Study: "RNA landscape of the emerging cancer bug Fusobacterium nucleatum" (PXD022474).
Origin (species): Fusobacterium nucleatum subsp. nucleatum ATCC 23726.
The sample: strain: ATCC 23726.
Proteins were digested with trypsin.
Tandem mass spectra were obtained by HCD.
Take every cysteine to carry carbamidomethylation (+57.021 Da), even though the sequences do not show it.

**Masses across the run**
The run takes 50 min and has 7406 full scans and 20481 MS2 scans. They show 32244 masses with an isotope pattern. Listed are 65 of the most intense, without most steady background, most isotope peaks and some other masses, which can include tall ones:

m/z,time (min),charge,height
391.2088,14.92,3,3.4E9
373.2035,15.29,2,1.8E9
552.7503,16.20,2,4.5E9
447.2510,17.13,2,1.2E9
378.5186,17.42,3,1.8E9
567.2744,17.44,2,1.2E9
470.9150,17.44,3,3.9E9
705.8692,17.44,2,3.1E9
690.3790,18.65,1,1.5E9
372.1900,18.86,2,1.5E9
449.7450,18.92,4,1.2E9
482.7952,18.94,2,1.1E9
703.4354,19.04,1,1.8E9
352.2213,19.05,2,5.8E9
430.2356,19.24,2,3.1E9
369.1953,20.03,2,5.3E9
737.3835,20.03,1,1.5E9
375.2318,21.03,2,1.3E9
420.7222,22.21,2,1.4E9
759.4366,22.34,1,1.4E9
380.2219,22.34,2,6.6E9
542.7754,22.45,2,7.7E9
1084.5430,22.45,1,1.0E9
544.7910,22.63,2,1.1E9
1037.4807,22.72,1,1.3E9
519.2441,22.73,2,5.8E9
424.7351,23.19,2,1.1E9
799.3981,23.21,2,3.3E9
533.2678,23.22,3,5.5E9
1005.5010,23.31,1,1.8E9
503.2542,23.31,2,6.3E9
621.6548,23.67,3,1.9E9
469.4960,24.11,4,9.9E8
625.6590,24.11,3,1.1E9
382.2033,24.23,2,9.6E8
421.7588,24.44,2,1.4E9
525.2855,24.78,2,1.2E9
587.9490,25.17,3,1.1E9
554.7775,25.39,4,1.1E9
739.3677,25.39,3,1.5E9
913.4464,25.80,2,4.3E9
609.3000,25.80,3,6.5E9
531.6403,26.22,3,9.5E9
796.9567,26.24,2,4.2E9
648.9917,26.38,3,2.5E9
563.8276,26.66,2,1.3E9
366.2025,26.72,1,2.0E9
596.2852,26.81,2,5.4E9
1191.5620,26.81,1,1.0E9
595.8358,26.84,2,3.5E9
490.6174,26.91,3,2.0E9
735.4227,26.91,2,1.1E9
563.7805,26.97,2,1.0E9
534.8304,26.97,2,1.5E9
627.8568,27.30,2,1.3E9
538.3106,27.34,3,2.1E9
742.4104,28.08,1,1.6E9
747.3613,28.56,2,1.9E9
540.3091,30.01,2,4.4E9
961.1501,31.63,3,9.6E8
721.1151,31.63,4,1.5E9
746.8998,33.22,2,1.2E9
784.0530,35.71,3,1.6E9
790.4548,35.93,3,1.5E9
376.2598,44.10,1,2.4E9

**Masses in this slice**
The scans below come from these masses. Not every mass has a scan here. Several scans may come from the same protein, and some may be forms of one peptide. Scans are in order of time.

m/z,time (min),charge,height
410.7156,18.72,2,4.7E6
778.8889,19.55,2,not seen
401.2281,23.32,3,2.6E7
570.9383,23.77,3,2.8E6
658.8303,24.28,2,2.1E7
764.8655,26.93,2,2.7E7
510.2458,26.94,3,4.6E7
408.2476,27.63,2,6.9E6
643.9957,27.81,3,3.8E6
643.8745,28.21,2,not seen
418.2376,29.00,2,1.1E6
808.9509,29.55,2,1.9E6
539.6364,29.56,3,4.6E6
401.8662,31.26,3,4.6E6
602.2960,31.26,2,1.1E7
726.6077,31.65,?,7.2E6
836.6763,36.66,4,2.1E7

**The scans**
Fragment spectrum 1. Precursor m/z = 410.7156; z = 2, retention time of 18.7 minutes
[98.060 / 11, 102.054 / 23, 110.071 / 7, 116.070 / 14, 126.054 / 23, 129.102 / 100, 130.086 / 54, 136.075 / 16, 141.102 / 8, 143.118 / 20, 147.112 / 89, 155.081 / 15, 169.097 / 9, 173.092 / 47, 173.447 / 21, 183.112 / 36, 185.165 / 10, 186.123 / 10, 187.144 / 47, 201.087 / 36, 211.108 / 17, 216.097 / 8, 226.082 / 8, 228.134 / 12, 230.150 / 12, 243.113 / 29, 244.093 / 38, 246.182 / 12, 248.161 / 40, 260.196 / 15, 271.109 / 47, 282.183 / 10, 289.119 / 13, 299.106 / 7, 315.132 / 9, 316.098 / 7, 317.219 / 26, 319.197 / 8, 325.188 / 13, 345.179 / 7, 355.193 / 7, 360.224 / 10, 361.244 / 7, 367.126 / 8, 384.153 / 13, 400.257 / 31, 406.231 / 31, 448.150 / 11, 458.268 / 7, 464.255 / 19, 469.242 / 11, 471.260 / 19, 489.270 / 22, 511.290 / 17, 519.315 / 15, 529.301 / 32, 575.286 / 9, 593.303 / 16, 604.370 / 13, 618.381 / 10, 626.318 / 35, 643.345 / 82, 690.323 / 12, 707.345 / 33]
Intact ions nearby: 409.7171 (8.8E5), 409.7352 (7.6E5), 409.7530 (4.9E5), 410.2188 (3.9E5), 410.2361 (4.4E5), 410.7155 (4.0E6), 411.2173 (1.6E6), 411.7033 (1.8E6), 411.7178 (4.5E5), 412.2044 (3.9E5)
Fragment ions: 147.112 y1+ +K | 260.196 y2+ +I | 317.219 y3+ +G | 464.255 y4+ +M(ox) | 593.303 y5+ +E | 707.345 y6+ +N | 228.134 b2+ +LN | 129.102 y1-H2O+ | 130.086 y1-NH3+ | 400.257 y4-CH4SO+ | 529.301 y5-CH4SO+ | 575.286 y5-H2O+ | 643.345 y6-CH4SO+ | 690.323 y6-NH3+ | 211.108 b2-NH3+ | 448.150 internal NEM(ox)G | 102.054 imm E
Putative peptide: LNEM(ox)GIK
Chance of being right: 99%
Protein: ADP-L-glycero-D-manno-heptose-6-epimerase (hldD, Q8RIA5)

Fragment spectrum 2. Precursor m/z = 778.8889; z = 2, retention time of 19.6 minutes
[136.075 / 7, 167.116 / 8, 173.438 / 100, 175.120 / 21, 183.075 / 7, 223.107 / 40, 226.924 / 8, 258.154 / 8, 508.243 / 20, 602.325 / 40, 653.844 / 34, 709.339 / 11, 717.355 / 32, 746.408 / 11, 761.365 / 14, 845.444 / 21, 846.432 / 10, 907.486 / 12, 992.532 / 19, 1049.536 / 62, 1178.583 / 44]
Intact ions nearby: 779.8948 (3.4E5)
Fragment ions: 175.120 y1+ +R | 602.325 y5+ | 717.355 y6+ +D | 845.444 y7+ +K | 1049.536 y9+ +GF | 1178.583 y10+ +E | 653.844 y11++ +K | 508.243 b4+ | 223.107 a2+ | 136.075 imm Y
Putative peptide: SYKEGFKDGEQLR
Chance of being right: 99%
Protein: ADP-L-glycero-D-manno-heptose-6-epimerase (hldD, Q8RIA5)

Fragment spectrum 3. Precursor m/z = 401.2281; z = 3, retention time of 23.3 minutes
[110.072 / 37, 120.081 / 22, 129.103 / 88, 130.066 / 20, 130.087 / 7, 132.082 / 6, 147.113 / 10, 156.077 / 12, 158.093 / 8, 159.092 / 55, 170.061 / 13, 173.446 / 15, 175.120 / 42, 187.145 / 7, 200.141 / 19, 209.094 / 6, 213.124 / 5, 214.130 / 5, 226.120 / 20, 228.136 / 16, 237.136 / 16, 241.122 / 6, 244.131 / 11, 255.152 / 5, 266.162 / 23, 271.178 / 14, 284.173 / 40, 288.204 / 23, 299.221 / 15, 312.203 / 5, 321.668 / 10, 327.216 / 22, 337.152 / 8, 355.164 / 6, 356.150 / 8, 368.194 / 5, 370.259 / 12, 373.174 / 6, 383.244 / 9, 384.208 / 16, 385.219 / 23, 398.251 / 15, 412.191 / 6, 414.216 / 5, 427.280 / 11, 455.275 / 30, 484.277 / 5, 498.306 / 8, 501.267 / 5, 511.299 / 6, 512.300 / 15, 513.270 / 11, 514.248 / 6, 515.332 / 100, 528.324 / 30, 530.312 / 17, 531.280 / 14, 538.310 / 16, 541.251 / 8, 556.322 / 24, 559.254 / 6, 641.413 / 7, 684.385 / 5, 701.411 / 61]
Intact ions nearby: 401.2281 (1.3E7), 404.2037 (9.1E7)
Fragment ions: 175.120 y1+ +R | 288.204 y2+ +I | 515.332 y4+ +LN | 701.411 y5+ +W | 373.174 b3+ +KED | 501.267 b4+ +K | 158.093 y1-NH3+ | 271.178 y2-NH3+ | 385.219 y3-NH3+ | 498.306 y4-NH3+ | 684.385 y5-NH3+ | 241.122 b2-NH3+ | 355.164 b3-H2O+ | 356.150 b3-NH3+ | 414.216 internal WLN | 559.254 internal EDKW | 159.092 imm W
Putative peptide: KEDKWLNIR
Chance of being right: 99%
Protein: ADP-L-glycero-D-manno-heptose-6-epimerase (hldD, Q8RIA5)
Likely interfering peptide: RGIAGTIFVHK, charge 3, m/z 400.24; its peaks: 147.113 y1+ | 214.130 b2+ | 284.173 y2+ | 327.216 b3+ | 383.244 y3+ | 398.251 b4+ | 455.275 b5+ | 530.312 y4+ | 556.322 b6+

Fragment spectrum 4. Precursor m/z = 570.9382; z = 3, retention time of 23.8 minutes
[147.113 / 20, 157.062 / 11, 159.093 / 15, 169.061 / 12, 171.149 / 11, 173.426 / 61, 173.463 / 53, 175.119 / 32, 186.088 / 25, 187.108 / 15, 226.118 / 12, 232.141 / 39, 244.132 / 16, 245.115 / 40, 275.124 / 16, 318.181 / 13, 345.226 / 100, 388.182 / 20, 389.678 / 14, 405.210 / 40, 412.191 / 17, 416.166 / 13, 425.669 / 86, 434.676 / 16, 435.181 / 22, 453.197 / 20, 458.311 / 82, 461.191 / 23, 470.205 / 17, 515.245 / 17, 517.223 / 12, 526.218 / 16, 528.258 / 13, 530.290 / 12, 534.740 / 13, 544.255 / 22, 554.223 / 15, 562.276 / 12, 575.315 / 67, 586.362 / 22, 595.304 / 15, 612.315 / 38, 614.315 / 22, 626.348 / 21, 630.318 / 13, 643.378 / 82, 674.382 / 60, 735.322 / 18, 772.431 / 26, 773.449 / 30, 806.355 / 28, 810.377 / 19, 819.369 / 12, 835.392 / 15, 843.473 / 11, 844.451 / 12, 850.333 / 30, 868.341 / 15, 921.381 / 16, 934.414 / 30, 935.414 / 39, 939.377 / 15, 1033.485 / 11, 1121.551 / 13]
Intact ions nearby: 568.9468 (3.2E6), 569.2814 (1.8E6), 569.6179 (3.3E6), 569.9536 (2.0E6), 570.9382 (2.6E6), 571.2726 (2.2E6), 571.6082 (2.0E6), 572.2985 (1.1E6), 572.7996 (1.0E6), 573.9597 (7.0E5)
Fragment ions: 175.119 y1+ +R | 232.141 y2+ +G | 345.226 y3+ +L | 458.311 y4+ +I | 586.362 y5+ +Q | 772.431 y7+ +EG | 843.473 y8+ +A | 1121.551 y10+ +YD | 868.341 b6+ | 434.676 b6++ | 939.377 b7+ +A | 435.181 b3-H2O+ | 850.333 b6-H2O+ | 425.669 b6-H2O++ | 921.381 b7-H2O+ | 461.191 b7-H2O++ | 554.223 b9-H2O++ | 159.093 imm W
Putative peptide: EWHHYDAEGQILGR
Chance of being right: 99%
Protein: Large ribosomal subunit protein uL13 (rplM, D5R9X0)

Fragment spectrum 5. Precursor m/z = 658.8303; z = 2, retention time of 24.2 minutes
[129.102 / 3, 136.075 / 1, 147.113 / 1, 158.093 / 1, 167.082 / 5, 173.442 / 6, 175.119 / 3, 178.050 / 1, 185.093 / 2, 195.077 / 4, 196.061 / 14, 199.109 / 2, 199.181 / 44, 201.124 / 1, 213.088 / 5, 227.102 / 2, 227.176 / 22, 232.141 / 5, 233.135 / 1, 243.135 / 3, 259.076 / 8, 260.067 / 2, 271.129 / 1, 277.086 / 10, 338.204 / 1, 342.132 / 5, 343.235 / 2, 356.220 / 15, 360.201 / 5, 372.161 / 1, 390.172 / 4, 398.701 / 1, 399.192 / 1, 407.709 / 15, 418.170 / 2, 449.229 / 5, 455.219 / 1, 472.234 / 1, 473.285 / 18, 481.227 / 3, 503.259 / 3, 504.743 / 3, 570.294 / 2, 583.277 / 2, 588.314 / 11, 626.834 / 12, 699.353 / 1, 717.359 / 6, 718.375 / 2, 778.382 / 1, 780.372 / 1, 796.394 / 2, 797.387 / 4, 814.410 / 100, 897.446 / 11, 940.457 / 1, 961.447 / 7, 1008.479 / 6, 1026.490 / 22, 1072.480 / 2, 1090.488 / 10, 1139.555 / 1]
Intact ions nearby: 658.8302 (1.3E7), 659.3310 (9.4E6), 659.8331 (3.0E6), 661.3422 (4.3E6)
Fragment ions: 175.119 y1+ +R | 232.141 y2+ +G | 360.201 y3+ +Q | 473.285 y4+ +L | 588.314 y5+ +D | 717.359 y6+ +E | 814.410 y7+ +P | 407.709 y7++ | 961.447 y8+ +M(ox) | 481.227 y8++ | 1090.488 y9+ +E | 227.176 b2+ +LI | 356.220 b3+ +E | 503.259 b4+ +M(ox) | 158.093 y1-NH3+ | 699.353 y6-H2O+ | 796.394 y7-H2O+ | 797.387 y7-NH3+ | 398.701 y7-H2O++ | 399.192 y7-NH3++ | 897.446 y8-CH4SO+ | 449.229 y8-CH4SO++ | 1026.490 y9-CH4SO+ | 1072.480 y9-H2O+ | 199.181 a2+ | 626.834 precursor-CH4SO++ | 199.109 internal PE-CO | 227.102 internal PE | 243.135 internal IE | 259.076 internal EM(ox)-H2O | 277.086 internal EM(ox) | 342.132 internal PED | 372.161 internal IEM(ox)-H2O | 390.172 internal IEM(ox) | 455.219 internal PEDL | 583.277 internal PEDLQ
Putative peptide: LIEM(ox)PEDLQGR
Chance of being right: 99%
Protein: ADP-L-glycero-D-manno-heptose-6-epimerase (hldD, Q8RIA5)

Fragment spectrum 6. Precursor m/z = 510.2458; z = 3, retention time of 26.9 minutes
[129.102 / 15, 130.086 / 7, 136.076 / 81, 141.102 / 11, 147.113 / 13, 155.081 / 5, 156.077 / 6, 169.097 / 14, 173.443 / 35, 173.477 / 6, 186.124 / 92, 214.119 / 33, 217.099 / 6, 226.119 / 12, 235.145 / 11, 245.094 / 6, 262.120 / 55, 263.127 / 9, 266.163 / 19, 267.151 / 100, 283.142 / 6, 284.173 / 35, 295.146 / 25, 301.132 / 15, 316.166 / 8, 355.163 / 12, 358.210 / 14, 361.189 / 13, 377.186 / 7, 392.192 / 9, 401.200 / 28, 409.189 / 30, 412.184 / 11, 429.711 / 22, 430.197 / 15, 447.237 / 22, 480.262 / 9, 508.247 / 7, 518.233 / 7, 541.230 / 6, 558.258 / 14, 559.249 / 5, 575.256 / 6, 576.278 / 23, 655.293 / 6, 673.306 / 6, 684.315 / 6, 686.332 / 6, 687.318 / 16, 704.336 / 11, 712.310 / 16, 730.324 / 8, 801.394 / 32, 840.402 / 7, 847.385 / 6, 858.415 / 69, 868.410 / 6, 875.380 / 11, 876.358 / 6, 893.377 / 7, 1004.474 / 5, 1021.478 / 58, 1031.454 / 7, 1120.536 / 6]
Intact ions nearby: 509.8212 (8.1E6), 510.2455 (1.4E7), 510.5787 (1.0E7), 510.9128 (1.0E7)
Fragment ions: 147.113 y1+ +K | 284.173 y2+ +H | 447.237 y3+ +Y | 576.278 y4+ +E | 704.336 y5+ +Q | 801.394 y6+ +P | 401.200 y6++ | 858.415 y7+ +G | 429.711 y7++ | 1021.478 y8+ +Y | 295.146 b2+ +FF | 409.189 b3+ +N | 129.102 y1-H2O+ | 130.086 y1-NH3+ | 266.163 y2-H2O+ | 559.249 y4-NH3+ | 686.332 y5-H2O+ | 687.318 y5-NH3+ | 392.192 y6-H2O++ | 840.402 y7-H2O+ | 267.151 a2+ | 155.081 internal GP | 186.124 internal NV-CO | 214.119 internal NV | 226.119 internal PQ | 262.120 internal FN | 283.142 internal GPQ | 301.132 internal YH | 355.163 internal PQE | 361.189 internal FNV | 377.186 internal NVY | 412.184 internal GPQE | 136.076 imm Y
Putative peptide: FFNVYGPQEYHK
Chance of being right: 99%
Protein: ADP-L-glycero-D-manno-heptose-6-epimerase (hldD, Q8RIA5)

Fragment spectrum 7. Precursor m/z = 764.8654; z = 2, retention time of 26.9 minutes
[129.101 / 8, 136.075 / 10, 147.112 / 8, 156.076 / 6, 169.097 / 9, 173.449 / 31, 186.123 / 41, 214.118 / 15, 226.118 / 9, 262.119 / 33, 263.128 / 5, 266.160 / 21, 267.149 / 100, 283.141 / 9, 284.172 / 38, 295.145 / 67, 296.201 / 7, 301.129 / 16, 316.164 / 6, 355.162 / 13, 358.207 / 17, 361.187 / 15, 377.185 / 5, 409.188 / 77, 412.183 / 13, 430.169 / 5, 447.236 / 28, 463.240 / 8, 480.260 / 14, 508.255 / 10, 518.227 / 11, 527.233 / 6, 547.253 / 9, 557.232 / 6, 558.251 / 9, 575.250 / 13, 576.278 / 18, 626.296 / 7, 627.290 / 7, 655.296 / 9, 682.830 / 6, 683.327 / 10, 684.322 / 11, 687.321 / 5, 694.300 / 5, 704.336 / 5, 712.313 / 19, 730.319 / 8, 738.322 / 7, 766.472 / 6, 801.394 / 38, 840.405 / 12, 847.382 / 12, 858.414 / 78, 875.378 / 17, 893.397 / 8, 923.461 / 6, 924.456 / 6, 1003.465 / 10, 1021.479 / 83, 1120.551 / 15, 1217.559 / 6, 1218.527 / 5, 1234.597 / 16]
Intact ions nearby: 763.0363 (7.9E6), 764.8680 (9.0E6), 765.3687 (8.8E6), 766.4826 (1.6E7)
The same neutral mass as scan 6, at another charge and at about the same time. Shared peaks include that scan's y1+, y2+, y3+, y4+, y5+, y6+, y7+ and y8+.
Fragment ions: 147.112 y1+ +K | 284.172 y2+ +H | 447.236 y3+ +Y | 576.278 y4+ +E | 704.336 y5+ +Q | 801.394 y6+ +P | 858.414 y7+ +G | 1021.479 y8+ +Y | 1120.551 y9+ +V | 1234.597 y10+ +N | 295.145 b2+ +FF | 409.188 b3+ +N | 508.255 b4+ +V | 129.101 y1-H2O+ | 266.160 y2-H2O+ | 687.321 y5-NH3+ | 840.405 y7-H2O+ | 1003.465 y8-H2O+ | 1217.559 y10-NH3+ | 267.149 a2+ | 480.260 a4+ | 186.123 internal NV-CO | 214.118 internal NV | 226.118 internal PQ | 262.119 internal FN | 283.141 internal GPQ | 301.129 internal YH | 355.162 internal PQE | 361.187 internal FNV | 377.185 internal NVY | 412.183 internal GPQE | 518.227 internal PQEY | 136.075 imm Y
Putative peptide: FFNVYGPQEYHK
Chance of being right: 99%
Protein: ADP-L-glycero-D-manno-heptose-6-epimerase (hldD, Q8RIA5)

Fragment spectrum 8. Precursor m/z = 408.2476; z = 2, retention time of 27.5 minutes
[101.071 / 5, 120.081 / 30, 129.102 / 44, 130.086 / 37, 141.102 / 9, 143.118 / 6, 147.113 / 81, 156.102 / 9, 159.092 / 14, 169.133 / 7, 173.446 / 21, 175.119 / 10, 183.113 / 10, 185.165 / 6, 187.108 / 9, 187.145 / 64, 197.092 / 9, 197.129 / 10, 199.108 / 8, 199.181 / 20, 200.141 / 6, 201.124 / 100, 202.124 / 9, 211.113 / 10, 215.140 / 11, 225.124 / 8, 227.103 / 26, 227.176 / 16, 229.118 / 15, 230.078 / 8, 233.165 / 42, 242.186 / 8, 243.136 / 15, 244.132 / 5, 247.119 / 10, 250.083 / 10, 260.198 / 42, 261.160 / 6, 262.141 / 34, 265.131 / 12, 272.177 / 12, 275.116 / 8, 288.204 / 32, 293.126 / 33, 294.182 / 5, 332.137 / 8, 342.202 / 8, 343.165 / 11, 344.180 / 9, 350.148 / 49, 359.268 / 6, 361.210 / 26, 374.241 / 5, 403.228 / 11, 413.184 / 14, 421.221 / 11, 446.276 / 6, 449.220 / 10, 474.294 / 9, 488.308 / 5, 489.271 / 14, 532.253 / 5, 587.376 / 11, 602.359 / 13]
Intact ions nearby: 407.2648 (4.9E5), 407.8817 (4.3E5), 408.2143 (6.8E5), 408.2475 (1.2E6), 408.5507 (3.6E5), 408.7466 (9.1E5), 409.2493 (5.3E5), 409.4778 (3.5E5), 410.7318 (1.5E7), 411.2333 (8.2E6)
Fragment ions: 147.113 y1+ +K | 262.141 y2+ +D | 361.210 y3+ +V | 474.294 y4+ +I | 587.376 y5+ +L | 229.118 b2+ +DI | 342.202 b3+ +L | 129.102 y1-H2O+ | 130.086 y1-NH3+ | 244.132 y2-H2O+ | 344.180 y3-NH3+ | 201.124 a2+
Putative peptide: DILIVDK
Chance of being right: 95%
Protein: ADP-L-glycero-D-manno-heptose-6-epimerase (hldD, Q8RIA5)

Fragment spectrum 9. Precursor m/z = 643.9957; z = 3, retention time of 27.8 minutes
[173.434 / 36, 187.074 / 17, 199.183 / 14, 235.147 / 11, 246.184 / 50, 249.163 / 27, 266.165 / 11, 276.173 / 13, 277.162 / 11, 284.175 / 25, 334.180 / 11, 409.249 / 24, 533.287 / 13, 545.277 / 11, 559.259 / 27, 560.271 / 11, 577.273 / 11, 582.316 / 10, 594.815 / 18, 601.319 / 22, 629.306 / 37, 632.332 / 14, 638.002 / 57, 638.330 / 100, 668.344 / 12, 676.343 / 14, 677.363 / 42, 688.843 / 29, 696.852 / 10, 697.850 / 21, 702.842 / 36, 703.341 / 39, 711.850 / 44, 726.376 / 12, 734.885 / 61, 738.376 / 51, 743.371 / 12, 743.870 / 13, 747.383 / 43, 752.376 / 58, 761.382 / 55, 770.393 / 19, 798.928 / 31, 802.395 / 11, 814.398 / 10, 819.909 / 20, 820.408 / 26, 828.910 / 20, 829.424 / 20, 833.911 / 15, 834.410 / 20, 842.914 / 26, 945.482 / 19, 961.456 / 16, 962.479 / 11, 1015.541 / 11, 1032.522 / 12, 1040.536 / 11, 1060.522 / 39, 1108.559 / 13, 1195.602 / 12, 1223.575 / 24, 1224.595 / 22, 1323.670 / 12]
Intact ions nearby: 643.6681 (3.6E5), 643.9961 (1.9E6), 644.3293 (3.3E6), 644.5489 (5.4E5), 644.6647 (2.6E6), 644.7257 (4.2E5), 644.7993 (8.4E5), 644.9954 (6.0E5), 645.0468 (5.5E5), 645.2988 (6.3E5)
Fragment ions: 246.184 y2+ +VK | 409.249 y3+ +Y | 677.363 y11++ | 734.885 y12++ +D | 798.928 y13++ +K | 187.074 b2+ +EG | 577.273 b5+ +FKD | 711.850 b12++ | 761.382 b13++ +V | 842.914 b14++ +Y | 726.376 y12-NH3++ | 559.259 b5-H2O+ | 629.306 b11-H2O++ | 702.842 b12-H2O++ | 703.341 b12-NH3++ | 752.376 b13-H2O++ | 833.911 b14-H2O++ | 834.410 b14-NH3++ | 638.002 precursor-H2O+++ | 638.330 precursor-NH3+++ | 276.173 internal FK
Putative peptide: EGFKDGEQLRDFVYVK
Chance of being right: 99%
Protein: ADP-L-glycero-D-manno-heptose-6-epimerase (hldD, Q8RIA5)

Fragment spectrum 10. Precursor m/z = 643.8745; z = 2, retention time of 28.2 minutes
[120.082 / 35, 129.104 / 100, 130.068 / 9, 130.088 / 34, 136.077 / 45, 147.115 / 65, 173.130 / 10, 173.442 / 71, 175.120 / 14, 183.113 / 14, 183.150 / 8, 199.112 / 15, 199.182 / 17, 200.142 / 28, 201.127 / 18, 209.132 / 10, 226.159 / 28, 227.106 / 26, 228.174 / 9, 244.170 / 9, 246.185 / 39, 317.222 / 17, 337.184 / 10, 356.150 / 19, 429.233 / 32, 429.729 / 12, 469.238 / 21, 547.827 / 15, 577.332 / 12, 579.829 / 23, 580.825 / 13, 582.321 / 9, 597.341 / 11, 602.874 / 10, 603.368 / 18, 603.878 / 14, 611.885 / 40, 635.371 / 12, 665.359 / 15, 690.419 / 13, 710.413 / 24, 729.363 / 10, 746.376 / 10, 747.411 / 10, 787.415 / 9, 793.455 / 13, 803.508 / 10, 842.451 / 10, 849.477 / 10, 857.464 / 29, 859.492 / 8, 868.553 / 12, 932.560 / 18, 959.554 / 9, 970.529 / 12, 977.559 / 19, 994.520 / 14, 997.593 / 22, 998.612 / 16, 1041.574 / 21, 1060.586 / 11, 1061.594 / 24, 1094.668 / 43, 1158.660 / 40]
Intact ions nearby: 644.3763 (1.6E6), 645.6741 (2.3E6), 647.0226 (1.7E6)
Fragment ions: 147.115 y1+ +K | 246.185 y2+ +V | 317.222 y3+ +A | 577.332 y5+ +M(ox)L | 690.419 y6+ +L | 803.508 y7+ +L | 932.560 y8+ +E | 1061.594 y9+ +E | 1158.660 y10+ +P | 579.829 y10++ | 226.159 b2+ +KP | 597.341 b5+ +EEL | 710.413 b6+ +L | 857.464 b7+ +M(ox) | 429.233 b7++ | 970.529 b8+ +L | 1041.574 b9+ +A | 129.104 y1-H2O+ | 130.088 y1-NH3+ | 228.174 y2-H2O+ | 868.553 y8-CH4SO+ | 547.827 y10-CH4SO++ | 209.132 b2-NH3+ | 337.184 b3-H2O+ | 793.455 b7-CH4SO+ | 635.371 precursor-NH3++ | 356.150 internal PEE | 582.321 internal PEELL
Putative peptide: KPEELLM(ox)LAVK
Chance of being right: 99%
Protein: Large ribosomal subunit protein uL13 (rplM, D5R9X0)

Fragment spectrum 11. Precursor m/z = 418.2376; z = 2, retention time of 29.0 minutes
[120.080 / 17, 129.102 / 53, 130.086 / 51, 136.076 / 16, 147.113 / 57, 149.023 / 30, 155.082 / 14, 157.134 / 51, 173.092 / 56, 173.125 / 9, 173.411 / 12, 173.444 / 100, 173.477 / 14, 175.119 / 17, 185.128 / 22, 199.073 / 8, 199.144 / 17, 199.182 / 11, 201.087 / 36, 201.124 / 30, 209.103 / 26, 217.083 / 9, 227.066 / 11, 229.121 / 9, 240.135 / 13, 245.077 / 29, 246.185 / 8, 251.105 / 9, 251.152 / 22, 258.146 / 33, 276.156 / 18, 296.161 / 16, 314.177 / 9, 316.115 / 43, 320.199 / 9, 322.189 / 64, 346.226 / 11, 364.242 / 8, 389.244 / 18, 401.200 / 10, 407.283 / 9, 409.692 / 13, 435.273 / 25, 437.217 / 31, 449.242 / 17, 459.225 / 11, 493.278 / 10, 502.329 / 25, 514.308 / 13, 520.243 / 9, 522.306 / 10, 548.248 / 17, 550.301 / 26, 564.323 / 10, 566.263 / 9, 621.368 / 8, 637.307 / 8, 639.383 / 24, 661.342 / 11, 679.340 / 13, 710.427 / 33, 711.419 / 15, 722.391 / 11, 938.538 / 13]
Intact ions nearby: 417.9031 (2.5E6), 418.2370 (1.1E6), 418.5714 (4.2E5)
Fragment ions: 175.119 y1+ +R | 322.189 y2+ +F | 522.306 y4+ +LS | 722.391 y6+ +AE | 185.128 b2+ +IA | 314.177 b3+ +E | 296.161 b3-H2O+ | 157.134 a2+ | 120.080 imm F
Putative peptide: IAELSFR
Chance of being right: 90%
Protein: TIGR02206 family protein (HMPREF0397_0073, D5RA38)

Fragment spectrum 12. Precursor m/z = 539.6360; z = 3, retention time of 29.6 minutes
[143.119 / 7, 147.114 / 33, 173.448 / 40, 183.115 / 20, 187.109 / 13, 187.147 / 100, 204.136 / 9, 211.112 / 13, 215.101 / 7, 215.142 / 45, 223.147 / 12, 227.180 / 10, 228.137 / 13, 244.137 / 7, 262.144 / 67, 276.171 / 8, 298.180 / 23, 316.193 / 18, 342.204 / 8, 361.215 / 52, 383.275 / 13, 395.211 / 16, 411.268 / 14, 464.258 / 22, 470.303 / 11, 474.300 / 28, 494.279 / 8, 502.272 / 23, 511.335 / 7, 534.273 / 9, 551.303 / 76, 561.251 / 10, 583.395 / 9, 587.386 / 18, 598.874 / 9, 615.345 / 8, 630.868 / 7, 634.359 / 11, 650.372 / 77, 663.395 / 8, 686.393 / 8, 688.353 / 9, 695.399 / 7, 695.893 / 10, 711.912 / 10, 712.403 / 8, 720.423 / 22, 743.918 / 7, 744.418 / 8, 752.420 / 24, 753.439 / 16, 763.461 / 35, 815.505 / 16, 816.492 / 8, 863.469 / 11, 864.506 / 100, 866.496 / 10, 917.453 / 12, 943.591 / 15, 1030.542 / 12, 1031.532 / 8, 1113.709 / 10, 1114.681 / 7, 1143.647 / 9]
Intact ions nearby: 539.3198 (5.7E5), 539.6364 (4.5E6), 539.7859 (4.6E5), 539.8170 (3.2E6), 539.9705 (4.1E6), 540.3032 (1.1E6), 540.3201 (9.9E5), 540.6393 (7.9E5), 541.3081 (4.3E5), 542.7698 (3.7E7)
Compared with scan 1, this peptide measures about 796.47 Da heavier. Shared peaks include that scan's b2+ and y1+. Moved by the same mass: that scan's y3+ to 1113.709 (y10+ here).
Fragment ions: 147.114 y1+ +K | 262.144 y2+ +D | 361.215 y3+ +V | 474.300 y4+ +I | 587.386 y5+ +L | 815.505 y7+ +DI | 943.591 y8+ +K | 1113.709 y10+ +GI | 630.868 y11++ +M(ox) | 695.399 y12++ +E | 752.420 y13++ +N | 228.137 b2+ +LN | 561.251 b5+ +EM(ox)G | 917.453 b8+ +IKD | 1030.542 b9+ +I | 244.137 y2-H2O+ | 598.874 y11-CH4SO++ | 663.395 y12-CH4SO++ | 686.393 y12-H2O++ | 720.423 y13-CH4SO++ | 743.918 y13-NH3++ | 211.112 b2-NH3+ | 470.303 internal IKDI | 744.418 y13-NH3++ iso1
Putative peptide: LNEM(ox)GIKDILIVDK
Chance of being right: 99%
Protein: ADP-L-glycero-D-manno-heptose-6-epimerase (hldD, Q8RIA5)

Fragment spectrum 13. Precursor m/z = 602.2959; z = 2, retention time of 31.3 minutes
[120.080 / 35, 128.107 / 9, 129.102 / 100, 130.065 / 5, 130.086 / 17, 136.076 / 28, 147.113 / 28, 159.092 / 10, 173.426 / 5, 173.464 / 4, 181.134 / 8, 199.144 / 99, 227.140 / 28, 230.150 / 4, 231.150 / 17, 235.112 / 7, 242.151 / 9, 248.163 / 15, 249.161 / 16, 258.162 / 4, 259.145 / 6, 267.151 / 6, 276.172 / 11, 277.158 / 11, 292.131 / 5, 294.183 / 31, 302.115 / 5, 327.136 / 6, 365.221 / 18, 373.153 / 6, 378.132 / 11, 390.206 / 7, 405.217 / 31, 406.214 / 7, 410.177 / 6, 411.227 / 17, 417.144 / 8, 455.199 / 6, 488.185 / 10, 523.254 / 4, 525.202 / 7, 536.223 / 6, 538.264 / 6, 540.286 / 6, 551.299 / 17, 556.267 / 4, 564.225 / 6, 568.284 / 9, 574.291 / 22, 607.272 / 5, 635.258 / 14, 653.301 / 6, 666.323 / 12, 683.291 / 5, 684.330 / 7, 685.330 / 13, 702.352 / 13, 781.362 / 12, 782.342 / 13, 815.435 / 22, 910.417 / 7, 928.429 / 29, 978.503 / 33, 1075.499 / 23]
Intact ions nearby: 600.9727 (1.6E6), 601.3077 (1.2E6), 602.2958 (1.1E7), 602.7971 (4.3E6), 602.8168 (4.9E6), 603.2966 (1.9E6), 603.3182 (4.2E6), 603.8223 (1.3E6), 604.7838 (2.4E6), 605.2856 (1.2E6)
Fragment ions: 147.113 y1+ +K | 294.183 y2+ +F | 365.221 y3+ +A | 551.299 y4+ +W | 666.323 y5+ +D | 781.362 y6+ +D | 928.429 y7+ +F | 1075.499 y8+ +F | 276.172 b2+ +KF | 538.264 b4+ +FD | 653.301 b5+ +D | 910.417 b7+ +WA | 129.102 y1-H2O+ | 130.086 y1-NH3+ | 277.158 y2-NH3+ | 258.162 b2-H2O+ | 259.145 b2-NH3+ | 406.214 b3-NH3+ | 373.153 internal DWA | 378.132 internal FDD | 417.144 internal DDW | 525.202 internal FFDD | 120.080 imm F | 159.092 imm W
Putative peptide: KFFDDWAFK
Chance of being right: 99%
Protein: ADP-L-glycero-D-manno-heptose-6-epimerase (hldD, Q8RIA5)

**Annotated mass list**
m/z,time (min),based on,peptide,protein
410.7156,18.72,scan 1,LNEM(ox)GIK,hldD
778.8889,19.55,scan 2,SYKEGFKDGEQLR,hldD
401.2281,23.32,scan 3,KEDKWLNIR,hldD
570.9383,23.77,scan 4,EWHHYDAEGQILGR,rplM
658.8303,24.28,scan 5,LIEM(ox)PEDLQGR,hldD
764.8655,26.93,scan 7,FFNVYGPQEYHK,hldD
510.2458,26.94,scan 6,FFNVYGPQEYHK,hldD
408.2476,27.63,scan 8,DILIVDK,hldD
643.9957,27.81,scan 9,EGFKDGEQLRDFVYVK,hldD
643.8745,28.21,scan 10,KPEELLM(ox)LAVK,rplM
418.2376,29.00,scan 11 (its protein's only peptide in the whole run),IAELSFR,TIGR02206 family protein (D5RA38) (rests on one peptide)
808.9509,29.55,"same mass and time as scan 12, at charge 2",LNEM(ox)GIKDILIVDK,hldD
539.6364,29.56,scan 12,LNEM(ox)GIKDILIVDK,hldD
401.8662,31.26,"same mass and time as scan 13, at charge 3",KFFDDWAFK,hldD
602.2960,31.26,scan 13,KFFDDWAFK,hldD
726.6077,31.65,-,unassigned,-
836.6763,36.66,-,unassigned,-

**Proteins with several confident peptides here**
- Scans 1, 2, 3, 5, 6, 7, 8, 9, 12 and 13: 9 peptides of ADP-L-glycero-D-manno-heptose-6-epimerase (hldD, Q8RIA5). These scans cover residues 19-32, 35-43, 150-158, 171-182, 207-225 and 279-289 of its 332 residues.
- Scans 4 and 10: 2 peptides of Large ribosomal subunit protein uL13 (rplM, D5R9X0). These scans cover residues 16-29 and 98-108 of its 144 residues.